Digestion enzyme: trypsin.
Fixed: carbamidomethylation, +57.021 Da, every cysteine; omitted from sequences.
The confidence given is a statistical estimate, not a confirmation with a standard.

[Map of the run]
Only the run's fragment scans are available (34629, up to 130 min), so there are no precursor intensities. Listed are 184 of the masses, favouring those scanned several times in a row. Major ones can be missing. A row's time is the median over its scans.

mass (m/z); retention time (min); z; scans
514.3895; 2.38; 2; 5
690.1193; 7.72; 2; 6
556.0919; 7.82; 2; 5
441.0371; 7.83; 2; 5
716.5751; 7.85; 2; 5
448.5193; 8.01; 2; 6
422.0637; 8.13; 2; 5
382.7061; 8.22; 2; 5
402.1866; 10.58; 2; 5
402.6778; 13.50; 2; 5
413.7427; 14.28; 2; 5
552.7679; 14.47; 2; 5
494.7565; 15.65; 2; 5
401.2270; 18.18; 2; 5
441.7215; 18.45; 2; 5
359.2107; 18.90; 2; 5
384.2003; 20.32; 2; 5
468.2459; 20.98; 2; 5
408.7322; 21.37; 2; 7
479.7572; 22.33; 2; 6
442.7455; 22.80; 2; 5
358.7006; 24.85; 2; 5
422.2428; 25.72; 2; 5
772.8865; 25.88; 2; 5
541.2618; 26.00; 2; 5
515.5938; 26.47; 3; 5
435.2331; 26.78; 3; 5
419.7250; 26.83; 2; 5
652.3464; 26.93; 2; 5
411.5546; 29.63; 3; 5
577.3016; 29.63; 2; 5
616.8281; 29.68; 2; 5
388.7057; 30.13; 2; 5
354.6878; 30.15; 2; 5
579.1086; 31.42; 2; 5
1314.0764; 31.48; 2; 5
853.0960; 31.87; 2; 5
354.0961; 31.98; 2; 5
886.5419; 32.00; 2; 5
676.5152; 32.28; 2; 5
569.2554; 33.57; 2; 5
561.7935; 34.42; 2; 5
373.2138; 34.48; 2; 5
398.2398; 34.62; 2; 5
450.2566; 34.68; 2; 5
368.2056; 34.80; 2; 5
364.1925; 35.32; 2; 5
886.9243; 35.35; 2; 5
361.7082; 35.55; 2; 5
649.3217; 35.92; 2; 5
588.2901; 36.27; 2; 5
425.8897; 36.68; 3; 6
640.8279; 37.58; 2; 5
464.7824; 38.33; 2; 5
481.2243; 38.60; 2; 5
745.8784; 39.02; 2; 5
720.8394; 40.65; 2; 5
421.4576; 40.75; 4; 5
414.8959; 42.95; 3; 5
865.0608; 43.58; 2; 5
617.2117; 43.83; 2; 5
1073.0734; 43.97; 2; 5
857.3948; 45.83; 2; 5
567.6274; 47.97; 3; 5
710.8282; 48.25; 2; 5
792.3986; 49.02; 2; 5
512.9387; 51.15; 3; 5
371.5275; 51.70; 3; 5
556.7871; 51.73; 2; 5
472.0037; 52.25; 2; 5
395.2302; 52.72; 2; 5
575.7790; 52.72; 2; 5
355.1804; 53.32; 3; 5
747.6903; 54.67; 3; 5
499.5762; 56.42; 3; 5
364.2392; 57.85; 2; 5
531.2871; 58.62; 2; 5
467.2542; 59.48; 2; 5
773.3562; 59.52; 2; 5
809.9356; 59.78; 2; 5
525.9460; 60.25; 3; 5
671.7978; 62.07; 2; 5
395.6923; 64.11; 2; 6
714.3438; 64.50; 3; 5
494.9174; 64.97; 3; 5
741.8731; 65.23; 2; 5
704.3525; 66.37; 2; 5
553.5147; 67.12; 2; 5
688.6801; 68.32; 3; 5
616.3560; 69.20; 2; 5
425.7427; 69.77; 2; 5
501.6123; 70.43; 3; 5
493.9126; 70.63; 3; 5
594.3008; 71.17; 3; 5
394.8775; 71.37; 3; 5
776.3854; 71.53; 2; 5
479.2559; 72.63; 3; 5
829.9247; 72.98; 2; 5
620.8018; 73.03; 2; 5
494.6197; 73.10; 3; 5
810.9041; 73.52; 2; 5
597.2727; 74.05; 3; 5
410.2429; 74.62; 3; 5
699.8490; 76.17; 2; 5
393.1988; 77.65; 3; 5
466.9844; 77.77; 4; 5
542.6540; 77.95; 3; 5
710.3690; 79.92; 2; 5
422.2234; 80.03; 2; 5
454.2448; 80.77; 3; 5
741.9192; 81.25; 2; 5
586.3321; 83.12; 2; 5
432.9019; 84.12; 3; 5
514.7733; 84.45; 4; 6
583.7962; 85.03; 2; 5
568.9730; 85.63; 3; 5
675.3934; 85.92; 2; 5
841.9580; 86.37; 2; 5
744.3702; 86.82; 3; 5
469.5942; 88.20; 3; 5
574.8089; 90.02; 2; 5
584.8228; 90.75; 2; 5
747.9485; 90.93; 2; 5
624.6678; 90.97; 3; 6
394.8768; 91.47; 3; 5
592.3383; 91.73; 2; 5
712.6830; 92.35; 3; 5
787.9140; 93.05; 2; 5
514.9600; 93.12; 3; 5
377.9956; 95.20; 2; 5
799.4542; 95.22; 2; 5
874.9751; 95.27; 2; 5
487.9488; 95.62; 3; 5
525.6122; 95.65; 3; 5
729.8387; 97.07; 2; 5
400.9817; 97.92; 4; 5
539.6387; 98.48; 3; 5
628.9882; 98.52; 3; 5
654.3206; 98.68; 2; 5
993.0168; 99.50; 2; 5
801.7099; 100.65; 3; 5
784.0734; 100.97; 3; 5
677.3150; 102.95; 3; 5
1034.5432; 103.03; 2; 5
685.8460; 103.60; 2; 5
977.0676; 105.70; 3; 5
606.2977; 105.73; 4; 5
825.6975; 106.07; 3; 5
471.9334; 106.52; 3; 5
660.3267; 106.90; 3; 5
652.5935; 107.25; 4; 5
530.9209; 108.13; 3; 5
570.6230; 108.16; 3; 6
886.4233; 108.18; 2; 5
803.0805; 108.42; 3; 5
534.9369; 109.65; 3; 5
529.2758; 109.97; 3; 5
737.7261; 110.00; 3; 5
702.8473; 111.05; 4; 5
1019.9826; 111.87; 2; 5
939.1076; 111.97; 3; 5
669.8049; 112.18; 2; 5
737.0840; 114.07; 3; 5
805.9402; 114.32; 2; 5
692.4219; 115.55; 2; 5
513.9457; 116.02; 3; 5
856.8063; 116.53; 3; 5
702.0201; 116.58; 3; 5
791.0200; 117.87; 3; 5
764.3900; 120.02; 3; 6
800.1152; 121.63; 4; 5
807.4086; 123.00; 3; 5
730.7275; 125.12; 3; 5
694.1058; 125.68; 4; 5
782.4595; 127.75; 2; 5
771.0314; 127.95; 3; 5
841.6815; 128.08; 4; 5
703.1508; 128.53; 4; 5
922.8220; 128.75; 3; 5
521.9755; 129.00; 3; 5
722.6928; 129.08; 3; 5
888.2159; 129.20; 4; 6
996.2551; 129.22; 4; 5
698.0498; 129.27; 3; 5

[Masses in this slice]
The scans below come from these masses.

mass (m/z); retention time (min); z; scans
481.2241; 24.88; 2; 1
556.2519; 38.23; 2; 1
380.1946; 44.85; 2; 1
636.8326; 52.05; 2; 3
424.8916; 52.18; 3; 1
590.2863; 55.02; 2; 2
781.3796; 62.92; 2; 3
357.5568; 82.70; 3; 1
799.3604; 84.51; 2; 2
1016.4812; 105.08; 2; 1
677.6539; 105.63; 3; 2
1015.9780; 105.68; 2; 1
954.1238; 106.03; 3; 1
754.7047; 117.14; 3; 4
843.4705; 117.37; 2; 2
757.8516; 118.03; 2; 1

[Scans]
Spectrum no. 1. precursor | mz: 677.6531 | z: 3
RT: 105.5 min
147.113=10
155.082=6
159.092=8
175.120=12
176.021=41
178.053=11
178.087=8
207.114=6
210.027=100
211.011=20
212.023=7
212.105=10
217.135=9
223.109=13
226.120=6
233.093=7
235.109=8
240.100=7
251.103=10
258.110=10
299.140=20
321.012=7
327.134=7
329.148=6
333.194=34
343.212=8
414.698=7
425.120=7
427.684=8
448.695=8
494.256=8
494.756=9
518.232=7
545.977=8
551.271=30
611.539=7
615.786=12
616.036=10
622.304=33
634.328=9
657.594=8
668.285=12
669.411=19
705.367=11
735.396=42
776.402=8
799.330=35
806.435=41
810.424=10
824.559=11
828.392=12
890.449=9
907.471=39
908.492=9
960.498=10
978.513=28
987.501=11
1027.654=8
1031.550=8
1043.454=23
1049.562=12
Matches:
1. YSTSATNEQAATAIASMWK (99%)
Ion assignments: [(147.11, "y1"), (159.09, "Imm-W"), (223.11, "a2"), (233.09, "b2-H2O"), (251.10, "b2"), (329.15, "int(EQA)"), (333.19, "y2"), (551.27, "y4"), (622.30, "y5"), (735.40, "y6"), (806.44, "y7"), (890.45, "y8-NH3"), (907.47, "y8"), (960.50, "y9-H2O"), (978.51, "y9"), (1031.55, "y10-H2O"), (1049.56, "y10")]

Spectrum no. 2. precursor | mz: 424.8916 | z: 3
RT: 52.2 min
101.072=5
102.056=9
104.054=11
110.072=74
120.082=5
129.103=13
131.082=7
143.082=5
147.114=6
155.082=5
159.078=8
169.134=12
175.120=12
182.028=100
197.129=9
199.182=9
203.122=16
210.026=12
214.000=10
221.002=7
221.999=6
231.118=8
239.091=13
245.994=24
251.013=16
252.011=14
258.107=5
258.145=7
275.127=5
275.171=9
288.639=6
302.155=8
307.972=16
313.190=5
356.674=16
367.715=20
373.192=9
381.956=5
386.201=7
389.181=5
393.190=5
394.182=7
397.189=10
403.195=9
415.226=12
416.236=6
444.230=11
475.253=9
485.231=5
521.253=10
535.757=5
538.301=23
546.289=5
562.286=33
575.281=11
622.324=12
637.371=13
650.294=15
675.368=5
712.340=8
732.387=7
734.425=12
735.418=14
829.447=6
Matches:
1. MVAAAPGISAEQK (99%)
Ion assignments: [(101.07, "Imm-Q"), (102.06, "Imm-E"), (104.05, "Imm-M"), (129.10, "y1-H2O"), (147.11, "y1"), (203.12, "a2"), (231.12, "b2"), (258.15, "y2-NH3"), (275.17, "y2"), (302.16, "b3"), (313.19, "int(VAAA)"), (373.19, "b4"), (386.20, "y3-H2O"), (415.23, "y8²⁺"), (416.24, "a5"), (444.23, "b5"), (475.25, "y4"), (562.29, "y5"), (675.37, "y6"), (732.39, "y7"), (829.45, "y8")]

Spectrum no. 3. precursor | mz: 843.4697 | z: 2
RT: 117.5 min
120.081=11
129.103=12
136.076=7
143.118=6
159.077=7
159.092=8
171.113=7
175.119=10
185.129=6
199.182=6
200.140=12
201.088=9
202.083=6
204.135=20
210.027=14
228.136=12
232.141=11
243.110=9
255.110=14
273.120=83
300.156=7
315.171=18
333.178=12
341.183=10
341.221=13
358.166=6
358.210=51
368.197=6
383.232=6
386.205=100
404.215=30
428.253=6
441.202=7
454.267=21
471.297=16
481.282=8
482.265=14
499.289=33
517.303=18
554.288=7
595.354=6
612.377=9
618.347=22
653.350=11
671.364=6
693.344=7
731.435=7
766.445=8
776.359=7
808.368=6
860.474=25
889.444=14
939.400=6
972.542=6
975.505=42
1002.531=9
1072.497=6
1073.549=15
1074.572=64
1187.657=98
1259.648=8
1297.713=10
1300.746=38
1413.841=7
Matches:
1. ASNLIIVDELTLAEGK (99%)
Ion assignments: [(129.10, "y1-H2O"), (159.08, "b2"), (185.13, "int(LA)"), (200.14, "int(NL-CO)"), (201.09, "int(AE)"), (202.08, "int(SN)"), (204.14, "y2"), (228.14, "int(NL)"), (255.11, "b3-H2O"), (273.12, "b3"), (315.17, "y3-H2O"), (333.18, "y3"), (341.22, "int(NLI)"), (358.21, "a4"), (368.20, "b4-H2O"), (386.21, "b4"), (404.22, "y4"), (428.25, "int(SNLI)"), (471.30, "a5"), (481.28, "b5-H2O"), (482.27, "b5-NH3"), (499.29, "b5"), (517.30, "y5"), (595.35, "b6-NH3"), (612.38, "b6"), (618.35, "y6"), (731.44, "y7"), (860.47, "y8"), (975.51, "y9"), (1074.57, "y10"), (1187.66, "y11"), (1300.75, "y12")]

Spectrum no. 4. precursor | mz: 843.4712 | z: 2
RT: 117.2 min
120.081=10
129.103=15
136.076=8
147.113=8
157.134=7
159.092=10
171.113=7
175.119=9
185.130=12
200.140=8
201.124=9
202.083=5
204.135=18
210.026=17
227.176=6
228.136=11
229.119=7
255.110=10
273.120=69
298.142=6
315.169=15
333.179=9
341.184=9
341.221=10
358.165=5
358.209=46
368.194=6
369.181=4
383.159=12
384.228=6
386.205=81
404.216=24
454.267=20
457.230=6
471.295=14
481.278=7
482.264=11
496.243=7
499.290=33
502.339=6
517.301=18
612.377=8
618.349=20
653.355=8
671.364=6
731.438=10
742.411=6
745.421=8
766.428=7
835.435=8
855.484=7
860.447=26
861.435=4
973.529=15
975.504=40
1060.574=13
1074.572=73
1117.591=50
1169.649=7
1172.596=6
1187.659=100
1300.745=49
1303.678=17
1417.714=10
Same precursor as scan 3 and at about the same time. The peaks in common include scan 3's y4, y5, y6, y7, y9, y10, y11 and y12.
Matches:
1. ASNLIIVDELTLAEGK (99%)
Ion assignments: [(129.10, "y1-H2O"), (147.11, "y1"), (157.13, "int(LA-CO)"), (185.13, "int(LA)"), (200.14, "int(NL-CO)"), (202.08, "int(SN)"), (204.14, "y2"), (227.18, "int(LI)"), (228.14, "int(NL)"), (255.11, "b3-H2O"), (273.12, "b3"), (315.17, "y3-H2O"), (333.18, "y3"), (341.22, "int(NLI)"), (358.17, "int(DEL)"), (358.21, "a4"), (368.19, "b4-H2O"), (369.18, "b4-NH3"), (386.21, "b4"), (404.22, "y4"), (457.23, "int(IVDE)"), (471.30, "a5"), (481.28, "b5-H2O"), (482.26, "b5-NH3"), (499.29, "b5"), (517.30, "y5"), (612.38, "b6"), (618.35, "y6"), (731.44, "y7"), (975.50, "y9"), (1074.57, "y10"), (1169.65, "b11"), (1187.66, "y11"), (1300.75, "y12")]
Apparently also in the isolation window: IGVNWGSLDQDLLTR, charge 2, m/z 843.94; its peaks: b2 171.11, y1 175.12, b4 384.23, y4 502.34, y6 745.42, y7 860.45, y9 1060.57, y10 1117.59, y11 1303.68, y12 1417.71

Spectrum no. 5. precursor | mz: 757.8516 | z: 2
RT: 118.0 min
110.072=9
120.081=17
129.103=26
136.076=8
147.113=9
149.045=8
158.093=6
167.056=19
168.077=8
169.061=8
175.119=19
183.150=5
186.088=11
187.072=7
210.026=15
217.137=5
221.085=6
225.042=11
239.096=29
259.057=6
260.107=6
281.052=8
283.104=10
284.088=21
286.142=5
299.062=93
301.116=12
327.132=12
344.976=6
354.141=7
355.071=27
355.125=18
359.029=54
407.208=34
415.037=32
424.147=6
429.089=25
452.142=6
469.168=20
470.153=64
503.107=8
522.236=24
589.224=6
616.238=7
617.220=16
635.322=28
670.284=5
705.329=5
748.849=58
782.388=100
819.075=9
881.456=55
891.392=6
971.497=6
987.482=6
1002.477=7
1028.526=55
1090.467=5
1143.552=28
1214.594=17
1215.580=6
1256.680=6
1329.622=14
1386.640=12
Matches:
1. QGDADFVFLDMTR (99%)
Ion assignments: [(120.08, "Imm-F"), (158.09, "a2"), (168.08, "b2-H2O"), (169.06, "b2-NH3"), (175.12, "y1"), (186.09, "b2"), (187.07, "int(DA)"), (283.10, "b3-H2O"), (284.09, "b3-NH3"), (301.12, "b3"), (354.14, "b4-H2O"), (355.13, "b4-NH3"), (407.21, "y3"), (469.17, "b5-H2O"), (470.15, "b5-NH3"), (522.24, "y4"), (616.24, "b6-H2O"), (617.22, "b6-NH3"), (635.32, "y5"), (748.85, "prec-H2O²⁺"), (782.39, "y6"), (881.46, "y7"), (1028.53, "y8"), (1143.55, "y9"), (1214.59, "y10"), (1329.62, "y11"), (1386.64, "y12")]

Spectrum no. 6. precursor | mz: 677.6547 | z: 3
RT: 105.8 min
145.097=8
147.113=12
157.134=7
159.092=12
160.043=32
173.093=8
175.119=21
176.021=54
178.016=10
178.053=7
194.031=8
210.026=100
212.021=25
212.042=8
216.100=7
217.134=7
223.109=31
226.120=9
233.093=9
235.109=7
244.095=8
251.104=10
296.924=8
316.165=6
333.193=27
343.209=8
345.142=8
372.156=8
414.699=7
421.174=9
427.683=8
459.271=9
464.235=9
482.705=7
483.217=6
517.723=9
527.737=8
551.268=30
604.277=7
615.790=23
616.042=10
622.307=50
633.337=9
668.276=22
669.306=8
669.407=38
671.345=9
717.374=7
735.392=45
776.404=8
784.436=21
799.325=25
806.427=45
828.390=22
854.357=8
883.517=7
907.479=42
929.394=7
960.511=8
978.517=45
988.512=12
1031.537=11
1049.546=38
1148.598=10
Same precursor as scan 1 and at about the same time. The peaks in common include scan 1's y2, y4, y5, y6, y7, y8, y9 and y10.
Matches:
1. YSTSATNEQAATAIASMWK (99%)
Ion assignments: [(145.10, "int(AT-CO)"), (147.11, "y1"), (159.09, "Imm-W"), (173.09, "int(AT)"), (216.10, "int(TN)"), (223.11, "a2"), (233.09, "b2-H2O"), (244.10, "int(NE)"), (251.10, "b2"), (316.17, "y2-NH3"), (333.19, "y2"), (345.14, "int(TNE)"), (372.16, "int(NEQ)"), (421.17, "b4-H2O"), (464.24, "y3"), (551.27, "y4"), (622.31, "y5"), (717.37, "y6-H2O"), (735.39, "y6"), (806.43, "y7"), (854.36, "b8"), (907.48, "y8"), (960.51, "y9-H2O"), (978.52, "y9"), (1031.54, "y10-H2O"), (1049.55, "y10")]

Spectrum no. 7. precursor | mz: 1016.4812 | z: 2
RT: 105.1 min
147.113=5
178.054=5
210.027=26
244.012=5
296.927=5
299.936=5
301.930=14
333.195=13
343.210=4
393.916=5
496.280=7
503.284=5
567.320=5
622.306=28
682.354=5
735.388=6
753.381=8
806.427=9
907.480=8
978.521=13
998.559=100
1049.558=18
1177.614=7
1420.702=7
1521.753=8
Matches:
1. YSTSATNEQAATAIASMWK via the M+1 peak (99%)
Ion assignments: [(147.11, "y1"), (333.20, "y2"), (622.31, "y5"), (735.39, "y6"), (806.43, "y7"), (907.48, "y8"), (978.52, "y9"), (1049.56, "y10"), (1177.61, "y11"), (1420.70, "y13"), (1521.75, "y14")]

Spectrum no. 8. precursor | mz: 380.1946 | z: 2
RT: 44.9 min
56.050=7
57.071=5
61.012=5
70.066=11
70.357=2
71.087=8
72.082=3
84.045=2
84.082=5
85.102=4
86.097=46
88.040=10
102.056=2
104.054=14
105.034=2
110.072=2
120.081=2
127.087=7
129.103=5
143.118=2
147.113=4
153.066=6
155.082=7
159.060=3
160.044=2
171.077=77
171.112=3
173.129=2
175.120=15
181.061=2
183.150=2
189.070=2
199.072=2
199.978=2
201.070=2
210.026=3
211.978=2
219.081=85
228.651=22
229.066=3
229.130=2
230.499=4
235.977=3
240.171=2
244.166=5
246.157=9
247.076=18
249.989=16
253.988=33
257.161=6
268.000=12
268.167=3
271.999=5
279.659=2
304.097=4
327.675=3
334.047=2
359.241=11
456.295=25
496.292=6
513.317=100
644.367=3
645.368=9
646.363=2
Matches:
1. DMGPIAR (90%)
2. DMGPLAR (10%)
Mass alone cannot separate the I and L versions.
Ion assignments (first sequence): [(70.07, "Imm-P"), (86.10, "Imm-L/I"), (88.04, "a1"), (104.05, "Imm-M"), (127.09, "int(GP-CO)"), (155.08, "int(GP)"), (175.12, "y1"), (189.07, "int(MG)"), (219.08, "a2"), (228.65, "y4²⁺"), (229.07, "b2-H2O"), (229.13, "y2-NH3"), (246.16, "y2"), (247.08, "b2"), (257.16, "y5²⁺"), (268.17, "int(GPI)"), (304.10, "b3"), (359.24, "y3"), (456.30, "y4"), (496.29, "y5-NH3"), (513.32, "y5")]

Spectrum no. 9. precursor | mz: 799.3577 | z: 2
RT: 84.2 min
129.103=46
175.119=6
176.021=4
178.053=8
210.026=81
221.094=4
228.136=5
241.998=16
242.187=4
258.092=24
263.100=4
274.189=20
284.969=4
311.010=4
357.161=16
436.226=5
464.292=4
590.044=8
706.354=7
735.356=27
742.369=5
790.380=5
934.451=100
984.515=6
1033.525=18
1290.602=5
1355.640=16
Matches:
1. YGSPCVPMPGYDVR (99%)
Ion assignments: [(175.12, "y1"), (221.09, "b2"), (274.19, "y2"), (357.16, "int(PCV)"), (706.35, "y6"), (934.45, "y8"), (1033.53, "y9"), (1290.60, "y11")]

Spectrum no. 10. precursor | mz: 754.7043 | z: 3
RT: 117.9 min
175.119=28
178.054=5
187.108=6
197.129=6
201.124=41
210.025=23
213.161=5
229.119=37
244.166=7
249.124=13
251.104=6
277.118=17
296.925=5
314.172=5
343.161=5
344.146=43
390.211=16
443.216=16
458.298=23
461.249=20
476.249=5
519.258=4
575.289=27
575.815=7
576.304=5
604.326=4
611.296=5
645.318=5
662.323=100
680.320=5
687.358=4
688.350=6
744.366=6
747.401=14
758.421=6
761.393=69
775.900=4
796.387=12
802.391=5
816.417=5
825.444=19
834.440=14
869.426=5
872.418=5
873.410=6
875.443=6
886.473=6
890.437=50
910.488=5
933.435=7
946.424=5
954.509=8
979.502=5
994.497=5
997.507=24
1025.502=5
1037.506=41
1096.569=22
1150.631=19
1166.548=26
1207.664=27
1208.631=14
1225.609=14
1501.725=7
Matches:
1. FKAETGISYVEFEVSNASQR (99%)
Ion assignments: [(175.12, "y1"), (187.11, "int(VS)"), (201.12, "int(IS)"), (229.12, "int(VE)"), (249.12, "int(EF-CO)"), (251.10, "int(SY)"), (277.12, "int(EF)"), (390.21, "y3"), (461.25, "y4"), (476.25, "b4"), (519.26, "y9²⁺"), (575.29, "y5"), (662.32, "y6"), (744.37, "y7-NH3"), (747.40, "b7"), (761.39, "y7"), (834.44, "b8"), (872.42, "y8-H2O"), (873.41, "y8-NH3"), (890.44, "y8"), (997.51, "b9"), (1037.51, "y9"), (1096.57, "b10"), (1166.55, "y10"), (1225.61, "b11"), (1501.73, "b13")]

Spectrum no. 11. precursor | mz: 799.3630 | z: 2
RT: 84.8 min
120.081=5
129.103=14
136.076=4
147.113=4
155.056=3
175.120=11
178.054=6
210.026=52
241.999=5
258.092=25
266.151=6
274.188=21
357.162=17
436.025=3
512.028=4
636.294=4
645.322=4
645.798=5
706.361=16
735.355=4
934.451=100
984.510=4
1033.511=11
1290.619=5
Same precursor as scan 9. Recurring here: scan 9's y1, y2, y6, y8, y9 and y11.
Matches:
1. YGSPCVPMPGYDVR (90%)
Ion assignments: [(136.08, "Imm-Y"), (175.12, "y1"), (258.09, "int(PC)"), (274.19, "y2"), (357.16, "int(PCV)"), (645.80, "y11²⁺"), (706.36, "y6"), (934.45, "y8"), (1033.51, "y9"), (1290.62, "y11")]

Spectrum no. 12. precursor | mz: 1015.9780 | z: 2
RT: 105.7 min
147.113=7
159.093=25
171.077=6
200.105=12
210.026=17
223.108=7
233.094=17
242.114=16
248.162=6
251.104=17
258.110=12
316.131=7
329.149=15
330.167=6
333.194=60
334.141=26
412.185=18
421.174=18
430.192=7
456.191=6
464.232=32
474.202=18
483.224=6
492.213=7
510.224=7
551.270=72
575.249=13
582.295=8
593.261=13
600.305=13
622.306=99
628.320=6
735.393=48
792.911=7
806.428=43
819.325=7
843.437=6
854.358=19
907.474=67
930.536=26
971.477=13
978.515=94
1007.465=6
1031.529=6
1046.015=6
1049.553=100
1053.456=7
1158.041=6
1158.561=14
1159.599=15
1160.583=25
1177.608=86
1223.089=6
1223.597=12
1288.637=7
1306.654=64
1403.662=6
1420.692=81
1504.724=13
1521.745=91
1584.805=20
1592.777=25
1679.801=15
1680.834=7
The same neutral mass as scan 6, at another charge and at about the same time. Shared peaks include scan 6's y3, y4, y5, y6, y7, y8, y9 and y10.
Matches:
1. YSTSATNEQAATAIASMWK (99%)
Ion assignments: [(147.11, "y1"), (159.09, "Imm-W"), (223.11, "a2"), (233.09, "b2-H2O"), (251.10, "b2"), (258.11, "int(EQ)"), (329.15, "int(EQA)"), (333.19, "y2"), (334.14, "b3-H2O"), (421.17, "b4-H2O"), (464.23, "y3"), (492.21, "b5-H2O"), (510.22, "b5"), (551.27, "y4"), (593.26, "b6-H2O"), (622.31, "y5"), (735.39, "y6"), (806.43, "y7"), (854.36, "b8"), (907.47, "y8"), (978.52, "y9"), (1007.47, "prec-NH3²⁺"), (1031.53, "y10-H2O"), (1049.55, "y10"), (1053.46, "b10"), (1159.60, "y11-H2O"), (1160.58, "y11-NH3"), (1177.61, "y11"), (1288.64, "y12-H2O"), (1306.65, "y12"), (1403.66, "y13-NH3"), (1420.69, "y13"), (1504.72, "y14-NH3"), (1521.75, "y14"), (1592.78, "y15"), (1679.80, "y16")]
Apparently also in the isolation window: AAGATEVIQNMTGDTPAAWNDPTKGGEITK, charge 3, m/z 1015.49; its peaks: b3 200.11, y2 248.16, b7 600.31, y9 930.54, y15 1584.81

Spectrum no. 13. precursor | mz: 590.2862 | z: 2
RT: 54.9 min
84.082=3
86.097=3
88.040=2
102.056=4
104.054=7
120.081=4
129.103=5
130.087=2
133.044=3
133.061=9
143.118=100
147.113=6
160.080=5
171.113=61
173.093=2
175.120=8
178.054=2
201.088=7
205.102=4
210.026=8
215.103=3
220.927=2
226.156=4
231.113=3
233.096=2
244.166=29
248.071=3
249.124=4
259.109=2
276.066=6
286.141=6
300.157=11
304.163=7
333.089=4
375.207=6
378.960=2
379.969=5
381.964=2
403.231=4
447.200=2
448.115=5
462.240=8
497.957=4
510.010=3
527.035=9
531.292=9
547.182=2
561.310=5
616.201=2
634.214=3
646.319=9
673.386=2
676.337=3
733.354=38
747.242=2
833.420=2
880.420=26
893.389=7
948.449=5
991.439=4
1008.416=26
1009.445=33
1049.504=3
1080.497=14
Matches:
1. VAEFSDQVER (99%)
Ion assignments: [(88.04, "Imm-D"), (102.06, "Imm-E"), (120.08, "Imm-F"), (143.12, "a2"), (171.11, "b2"), (173.09, "int(AE-CO)"), (175.12, "y1"), (201.09, "int(AE)"), (300.16, "b3"), (304.16, "y2"), (403.23, "y3"), (531.29, "y4"), (646.32, "y5"), (733.35, "y6"), (880.42, "y7"), (1080.50, "y9")]
Apparently also in the isolation window: AVDCGDVSMPK, charge 2, m/z 589.76; its peaks: y1 147.11, y2 244.17, b3 286.14, y3 375.21, y4 462.24, y5 561.31, y6 676.34, y8 893.39, y9 1008.42

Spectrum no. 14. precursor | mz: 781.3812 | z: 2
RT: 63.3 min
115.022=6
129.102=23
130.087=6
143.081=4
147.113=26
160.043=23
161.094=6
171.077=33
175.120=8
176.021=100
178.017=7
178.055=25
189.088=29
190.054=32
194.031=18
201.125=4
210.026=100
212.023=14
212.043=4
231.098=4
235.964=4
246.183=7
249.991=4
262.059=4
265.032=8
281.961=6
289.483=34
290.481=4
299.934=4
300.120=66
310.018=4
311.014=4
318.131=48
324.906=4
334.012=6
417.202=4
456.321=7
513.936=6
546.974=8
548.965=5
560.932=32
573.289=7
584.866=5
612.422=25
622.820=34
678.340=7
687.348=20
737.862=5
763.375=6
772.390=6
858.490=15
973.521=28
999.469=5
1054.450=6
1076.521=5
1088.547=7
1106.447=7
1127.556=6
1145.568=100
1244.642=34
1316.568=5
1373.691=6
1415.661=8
Matches:
1. STEVGDDMDRPLVK (99%)
Ion assignments: [(129.10, "y1-H2O"), (130.09, "y1-NH3"), (147.11, "y1"), (161.09, "a2"), (171.08, "b2-H2O"), (189.09, "b2"), (231.10, "int(TE)"), (246.18, "y2"), (300.12, "b3-H2O"), (318.13, "b3"), (417.20, "b4"), (456.32, "y4"), (573.29, "y10²⁺"), (612.42, "y5"), (622.82, "y11²⁺"), (678.34, "y12-H2O²⁺"), (687.35, "y12²⁺"), (737.86, "y13²⁺"), (772.39, "prec-H2O²⁺"), (858.49, "y7"), (973.52, "y8"), (1088.55, "y9"), (1106.45, "b10"), (1127.56, "y10-H2O"), (1145.57, "y10"), (1244.64, "y11"), (1373.69, "y12"), (1415.66, "b13")]

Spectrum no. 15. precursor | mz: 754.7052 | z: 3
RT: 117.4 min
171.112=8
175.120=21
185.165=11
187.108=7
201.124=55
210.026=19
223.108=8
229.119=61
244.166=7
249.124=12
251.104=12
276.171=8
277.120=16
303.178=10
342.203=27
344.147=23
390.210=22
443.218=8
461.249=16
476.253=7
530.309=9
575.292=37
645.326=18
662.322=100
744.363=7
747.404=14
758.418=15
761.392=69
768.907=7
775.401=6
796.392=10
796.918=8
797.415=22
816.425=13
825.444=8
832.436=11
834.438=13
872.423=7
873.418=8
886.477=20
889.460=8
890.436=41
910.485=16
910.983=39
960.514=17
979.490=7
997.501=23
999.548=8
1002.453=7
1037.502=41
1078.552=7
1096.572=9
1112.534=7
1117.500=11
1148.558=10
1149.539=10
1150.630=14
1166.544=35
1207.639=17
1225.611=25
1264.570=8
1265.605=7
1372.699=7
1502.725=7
The same precursor as scan 10 and at about the same time. The peaks in common include that scan's y3, y4, y5, y6, y7, y8, y9 and y10.
Matches:
1. FKAETGISYVEFEVSNASQR (99%)
Ion assignments: [(171.11, "int(GI)"), (175.12, "y1"), (187.11, "int(VS)"), (201.12, "int(IS)"), (223.11, "int(SY-CO)"), (229.12, "int(VE)"), (249.12, "int(EF-CO)"), (251.10, "int(SY)"), (276.17, "b2"), (277.12, "int(EF)"), (303.18, "y2"), (390.21, "y3"), (461.25, "y4"), (476.25, "b4"), (575.29, "y5"), (662.32, "y6"), (744.36, "y7-NH3"), (747.40, "b7"), (761.39, "y7"), (816.43, "b8-H2O"), (834.44, "b8"), (872.42, "y8-H2O"), (873.42, "y8-NH3"), (890.44, "y8"), (979.49, "b9-H2O"), (997.50, "b9"), (1037.50, "y9"), (1078.55, "b10-H2O"), (1096.57, "b10"), (1166.54, "y10"), (1225.61, "b11"), (1265.61, "y11")]

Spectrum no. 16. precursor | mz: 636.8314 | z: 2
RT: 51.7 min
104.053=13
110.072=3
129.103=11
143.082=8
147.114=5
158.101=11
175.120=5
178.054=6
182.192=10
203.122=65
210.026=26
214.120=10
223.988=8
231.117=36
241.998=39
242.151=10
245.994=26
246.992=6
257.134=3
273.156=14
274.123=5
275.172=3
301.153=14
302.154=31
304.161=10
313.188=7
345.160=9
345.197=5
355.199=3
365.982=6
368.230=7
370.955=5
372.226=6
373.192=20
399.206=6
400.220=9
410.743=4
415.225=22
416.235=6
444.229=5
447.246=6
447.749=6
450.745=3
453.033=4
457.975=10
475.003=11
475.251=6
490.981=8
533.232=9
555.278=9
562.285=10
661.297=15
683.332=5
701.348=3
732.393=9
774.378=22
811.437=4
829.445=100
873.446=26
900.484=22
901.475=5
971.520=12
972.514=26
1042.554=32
The same neutral mass as scan 2, in a different charge state and at about the same time. Recurring here: scan 2's b5, y1, y2, y4, y5, y7, y8 and y8²⁺.
Matches:
1. MVAAAPGISAEQK (90%)
Ion assignments: [(104.05, "Imm-M"), (129.10, "y1-H2O"), (143.08, "int(AA)"), (147.11, "y1"), (203.12, "a2"), (214.12, "int(AAA)"), (231.12, "b2"), (242.15, "int(VAA)"), (275.17, "y2"), (302.15, "b3"), (313.19, "int(VAAA)"), (345.20, "a4"), (355.20, "int(PGIS)"), (373.19, "b4"), (415.23, "y8²⁺"), (416.24, "a5"), (444.23, "b5"), (450.75, "y9²⁺"), (475.25, "y4"), (555.28, "int(PGISAE)"), (562.29, "y5"), (732.39, "y7"), (811.44, "y8-H2O"), (829.45, "y8"), (900.48, "y9"), (971.52, "y10"), (1042.55, "y11")]

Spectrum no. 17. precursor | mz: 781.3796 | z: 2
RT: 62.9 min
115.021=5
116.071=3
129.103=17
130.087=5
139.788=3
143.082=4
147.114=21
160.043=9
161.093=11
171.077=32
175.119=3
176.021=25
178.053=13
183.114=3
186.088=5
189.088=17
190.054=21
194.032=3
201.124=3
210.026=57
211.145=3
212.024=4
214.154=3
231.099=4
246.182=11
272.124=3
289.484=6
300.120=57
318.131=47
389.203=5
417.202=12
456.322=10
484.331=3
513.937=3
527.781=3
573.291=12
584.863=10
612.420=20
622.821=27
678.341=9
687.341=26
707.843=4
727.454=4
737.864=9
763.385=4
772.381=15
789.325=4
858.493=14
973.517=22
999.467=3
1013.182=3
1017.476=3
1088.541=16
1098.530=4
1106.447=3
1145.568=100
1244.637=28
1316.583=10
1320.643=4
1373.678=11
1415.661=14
The same precursor as scan 14 and at about the same time. The peaks in common include scan 14's y9, y10, y10²⁺, y11, y11²⁺, y12, y12²⁺ and y13²⁺.
Matches:
1. STEVGDDMDRPLVK (99%)
Ion assignments: [(129.10, "y1-H2O"), (130.09, "y1-NH3"), (147.11, "y1"), (161.09, "a2"), (171.08, "b2-H2O"), (189.09, "b2"), (211.15, "int(PL)"), (231.10, "int(TE)"), (246.18, "y2"), (272.12, "int(VGD)"), (300.12, "b3-H2O"), (318.13, "b3"), (389.20, "a4"), (417.20, "b4"), (456.32, "y4"), (573.29, "y10²⁺"), (612.42, "y5"), (622.82, "y11²⁺"), (678.34, "y12-H2O²⁺"), (687.34, "y12²⁺"), (727.45, "y6"), (737.86, "y13²⁺"), (772.38, "prec-H2O²⁺"), (858.49, "y7"), (973.52, "y8"), (1088.54, "y9"), (1106.45, "b10"), (1145.57, "y10"), (1244.64, "y11"), (1316.58, "b12"), (1373.68, "y12"), (1415.66, "b13")]

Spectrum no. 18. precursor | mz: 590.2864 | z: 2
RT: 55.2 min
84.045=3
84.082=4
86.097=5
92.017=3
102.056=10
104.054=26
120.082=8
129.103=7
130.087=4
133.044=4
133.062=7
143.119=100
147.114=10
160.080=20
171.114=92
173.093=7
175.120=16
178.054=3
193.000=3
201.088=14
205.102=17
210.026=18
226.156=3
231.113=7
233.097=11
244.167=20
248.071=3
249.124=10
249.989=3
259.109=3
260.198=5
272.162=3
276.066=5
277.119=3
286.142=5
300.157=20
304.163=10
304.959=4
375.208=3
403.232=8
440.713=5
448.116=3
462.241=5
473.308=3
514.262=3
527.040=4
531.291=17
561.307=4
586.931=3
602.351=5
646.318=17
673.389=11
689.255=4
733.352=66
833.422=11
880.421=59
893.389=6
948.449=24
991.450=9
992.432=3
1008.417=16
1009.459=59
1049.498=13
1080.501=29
The same precursor as scan 13 and at about the same time. Shared peaks include that scan's y1, y2, y3, y4, y5, y6, y7 and y9.
Matches:
1. VAEFSDQVER (99%)
Ion assignments: [(84.05, "Imm-E-H2O"), (102.06, "Imm-E"), (120.08, "Imm-F"), (143.12, "a2"), (171.11, "b2"), (173.09, "int(AE-CO)"), (175.12, "y1"), (201.09, "int(AE)"), (249.12, "int(EF-CO)"), (259.11, "int(EF-H2O)"), (272.16, "a3"), (277.12, "int(EF)"), (300.16, "b3"), (304.16, "y2"), (403.23, "y3"), (440.71, "y7²⁺"), (514.26, "y4-NH3"), (531.29, "y4"), (646.32, "y5"), (733.35, "y6"), (880.42, "y7"), (991.45, "y8-H2O"), (992.43, "y8-NH3"), (1009.46, "y8"), (1080.50, "y9")]
Apparently also in the isolation window: MTDCAENVLK, charge 2, m/z 590.77; its peaks: y1 147.11, b2 233.10, y2 260.20, y4 473.31, y5 602.35, y6 673.39, y7 833.42, y8 948.45, y9 1049.50

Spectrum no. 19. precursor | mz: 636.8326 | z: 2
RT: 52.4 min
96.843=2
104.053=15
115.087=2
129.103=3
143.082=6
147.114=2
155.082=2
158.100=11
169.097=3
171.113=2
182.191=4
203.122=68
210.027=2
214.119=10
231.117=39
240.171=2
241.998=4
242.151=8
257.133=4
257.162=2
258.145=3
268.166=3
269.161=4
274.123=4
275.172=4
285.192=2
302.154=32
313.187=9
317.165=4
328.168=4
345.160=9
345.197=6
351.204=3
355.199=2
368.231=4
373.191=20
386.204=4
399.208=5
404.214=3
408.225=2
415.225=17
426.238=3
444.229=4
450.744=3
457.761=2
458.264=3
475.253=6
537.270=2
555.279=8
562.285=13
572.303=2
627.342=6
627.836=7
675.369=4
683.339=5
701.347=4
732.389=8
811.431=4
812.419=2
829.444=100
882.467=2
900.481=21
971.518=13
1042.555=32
Same neutral mass as scan 2, at another charge and at about the same time. Recurring here: that scan's y1, y2, y4, y5, y6, y7, y8 and y8²⁺.
Matches:
1. MVAAAPGISAEQK (99%)
Ion assignments: [(104.05, "Imm-M"), (115.09, "int(AA-CO)"), (129.10, "y1-H2O"), (143.08, "int(AA)"), (147.11, "y1"), (155.08, "int(PG)"), (169.10, "int(AP)"), (171.11, "int(VA)"), (203.12, "a2"), (214.12, "int(AAA)"), (231.12, "b2"), (242.15, "int(VAA)"), (257.16, "y2-H2O"), (258.15, "y2-NH3"), (268.17, "int(PGI)"), (275.17, "y2"), (302.15, "b3"), (313.19, "int(VAAA)"), (345.20, "a4"), (355.20, "int(PGIS)"), (373.19, "b4"), (386.20, "y3-H2O"), (404.21, "y3"), (415.23, "y8²⁺"), (426.24, "int(PGISA)"), (444.23, "b5"), (450.74, "y9²⁺"), (475.25, "y4"), (555.28, "int(PGISAE)"), (562.29, "y5"), (627.84, "prec-H2O²⁺"), (675.37, "y6"), (732.39, "y7"), (811.43, "y8-H2O"), (812.42, "y8-NH3"), (829.44, "y8"), (882.47, "y9-H2O"), (900.48, "y9"), (971.52, "y10"), (1042.56, "y11")]

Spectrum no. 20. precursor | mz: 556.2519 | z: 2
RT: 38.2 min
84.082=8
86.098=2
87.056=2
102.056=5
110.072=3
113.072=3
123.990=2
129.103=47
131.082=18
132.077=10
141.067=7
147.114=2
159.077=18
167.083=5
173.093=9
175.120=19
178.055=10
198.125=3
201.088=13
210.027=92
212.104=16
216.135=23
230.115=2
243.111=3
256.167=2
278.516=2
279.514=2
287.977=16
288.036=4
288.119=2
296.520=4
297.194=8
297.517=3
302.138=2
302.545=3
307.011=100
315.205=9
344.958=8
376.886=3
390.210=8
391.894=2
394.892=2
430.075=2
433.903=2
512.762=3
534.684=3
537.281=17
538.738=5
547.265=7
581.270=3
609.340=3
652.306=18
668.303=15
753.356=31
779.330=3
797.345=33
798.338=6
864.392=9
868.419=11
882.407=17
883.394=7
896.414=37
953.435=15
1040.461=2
Matches:
1. ASAETDFSQR (99%)
Ion assignments: [(102.06, "Imm-E"), (131.08, "a2"), (141.07, "b2-H2O"), (159.08, "b2"), (175.12, "y1"), (212.10, "b3-H2O"), (230.12, "b3"), (288.12, "int(SAE)"), (302.14, "int(AET)"), (390.21, "y3"), (537.28, "y4"), (652.31, "y5"), (753.36, "y6"), (864.39, "y7-H2O"), (882.41, "y7"), (953.44, "y8"), (1040.46, "y9")]
Apparently also in the isolation window: SKVESSGFDR, charge 2, m/z 556.27; its peaks: b2 216.14, b3 315.21, y5 581.27, y6 668.30, y7 797.35, y8 896.41

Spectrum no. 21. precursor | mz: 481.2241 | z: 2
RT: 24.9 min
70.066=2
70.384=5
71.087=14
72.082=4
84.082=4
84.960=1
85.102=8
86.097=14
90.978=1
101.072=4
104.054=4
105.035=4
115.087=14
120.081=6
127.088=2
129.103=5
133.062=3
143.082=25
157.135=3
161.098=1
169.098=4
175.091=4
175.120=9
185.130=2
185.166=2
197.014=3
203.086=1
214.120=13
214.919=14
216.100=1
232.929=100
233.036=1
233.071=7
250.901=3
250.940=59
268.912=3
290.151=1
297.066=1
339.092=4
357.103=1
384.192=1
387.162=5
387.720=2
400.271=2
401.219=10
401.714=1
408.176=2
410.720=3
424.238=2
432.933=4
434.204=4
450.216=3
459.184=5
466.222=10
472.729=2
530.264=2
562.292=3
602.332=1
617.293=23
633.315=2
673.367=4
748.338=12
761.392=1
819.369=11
Matches:
1. AAAMSEPER (99%)
Ion assignments: [(70.07, "Imm-P"), (104.05, "Imm-M"), (115.09, "a2"), (143.08, "b2"), (175.12, "y1"), (214.12, "b3"), (384.19, "y3-NH3"), (401.22, "y3"), (530.26, "y4"), (617.29, "y5"), (748.34, "y6"), (819.37, "y7")]
Apparently also in the isolation window: AAFASDPKR, charge 2, m/z 481.76; its peaks: b3 290.15, y3 400.27, y5 602.33, y6 673.37

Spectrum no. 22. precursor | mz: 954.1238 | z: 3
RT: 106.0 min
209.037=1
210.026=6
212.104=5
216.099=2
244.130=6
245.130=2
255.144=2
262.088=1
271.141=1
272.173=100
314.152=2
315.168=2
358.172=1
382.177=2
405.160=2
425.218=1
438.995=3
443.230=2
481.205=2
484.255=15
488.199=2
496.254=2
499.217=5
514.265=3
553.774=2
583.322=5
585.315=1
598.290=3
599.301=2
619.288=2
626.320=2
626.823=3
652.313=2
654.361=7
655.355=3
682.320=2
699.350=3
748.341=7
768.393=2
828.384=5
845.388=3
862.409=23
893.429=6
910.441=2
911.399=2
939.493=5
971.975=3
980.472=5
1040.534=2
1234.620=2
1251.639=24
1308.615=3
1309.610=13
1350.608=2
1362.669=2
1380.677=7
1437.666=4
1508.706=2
Matches:
1. TAAAQAANYPFCTIEPNTGEVAVPDPR (99%)
Ion assignments: [(212.10, "int(PN)"), (216.10, "int(NT)"), (244.13, "b3"), (245.13, "int(PF)"), (255.14, "y2-NH3"), (262.09, "int(CT)"), (271.14, "int(AAQ)"), (272.17, "y2"), (315.17, "b4"), (405.16, "int(PFC)"), (425.22, "b5-H2O"), (443.23, "b5"), (484.26, "y4"), (496.25, "b6-H2O"), (499.22, "int(PNTGE)"), (514.27, "b6"), (583.32, "y5"), (598.29, "int(PNTGEV)"), (626.32, "y12²⁺"), (626.82, "y12²⁺ M+1"), (654.36, "y6"), (682.32, "b8-NH3"), (699.35, "b8"), (748.34, "int(PFCTIE)"), (845.39, "b9-NH3"), (862.41, "b9"), (939.49, "y9"), (1040.53, "y10"), (1234.62, "y12-NH3"), (1251.64, "y12"), (1362.67, "y13-H2O"), (1380.68, "y13")]

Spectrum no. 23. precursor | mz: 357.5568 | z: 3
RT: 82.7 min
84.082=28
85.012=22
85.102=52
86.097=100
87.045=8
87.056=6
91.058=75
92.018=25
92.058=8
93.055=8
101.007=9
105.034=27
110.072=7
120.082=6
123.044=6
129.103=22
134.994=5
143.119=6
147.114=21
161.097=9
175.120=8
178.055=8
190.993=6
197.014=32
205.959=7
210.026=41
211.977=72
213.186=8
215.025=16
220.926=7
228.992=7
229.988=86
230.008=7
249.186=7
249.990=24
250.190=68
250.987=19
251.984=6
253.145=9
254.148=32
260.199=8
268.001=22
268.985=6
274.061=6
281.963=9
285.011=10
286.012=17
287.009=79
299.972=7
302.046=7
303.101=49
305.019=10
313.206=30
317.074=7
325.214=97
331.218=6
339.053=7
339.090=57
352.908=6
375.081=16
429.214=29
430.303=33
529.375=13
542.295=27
Matches:
1. KGGGEIVGLLK (98%)
Ion assignments: [(84.08, "Imm-K-NH3"), (86.10, "Imm-L/I"), (129.10, "y1-H2O"), (147.11, "y1"), (260.20, "y2"), (429.21, "b5"), (430.30, "y4"), (529.38, "y5"), (542.30, "b6")]

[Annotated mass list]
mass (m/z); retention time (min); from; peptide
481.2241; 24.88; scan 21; AAAMSEPER
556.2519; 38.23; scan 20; ASAETDFSQR
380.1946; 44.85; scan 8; DMGPIAR
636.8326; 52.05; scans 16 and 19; MVAAAPGISAEQK
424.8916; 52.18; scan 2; MVAAAPGISAEQK
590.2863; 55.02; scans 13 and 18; VAEFSDQVER
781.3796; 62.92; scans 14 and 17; STEVGDDMDRPLVK
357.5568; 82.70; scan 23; KGGGEIVGLLK
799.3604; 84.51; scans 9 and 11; YGSPCVPMPGYDVR
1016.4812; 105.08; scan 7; YSTSATNEQAATAIASMWK via the M+1 peak
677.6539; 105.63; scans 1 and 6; YSTSATNEQAATAIASMWK
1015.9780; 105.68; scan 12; YSTSATNEQAATAIASMWK
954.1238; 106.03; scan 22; TAAAQAANYPFCTIEPNTGEVAVPDPR
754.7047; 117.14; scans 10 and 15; FKAETGISYVEFEVSNASQR
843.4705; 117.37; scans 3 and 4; ASNLIIVDELTLAEGK
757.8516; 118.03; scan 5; QGDADFVFLDMTR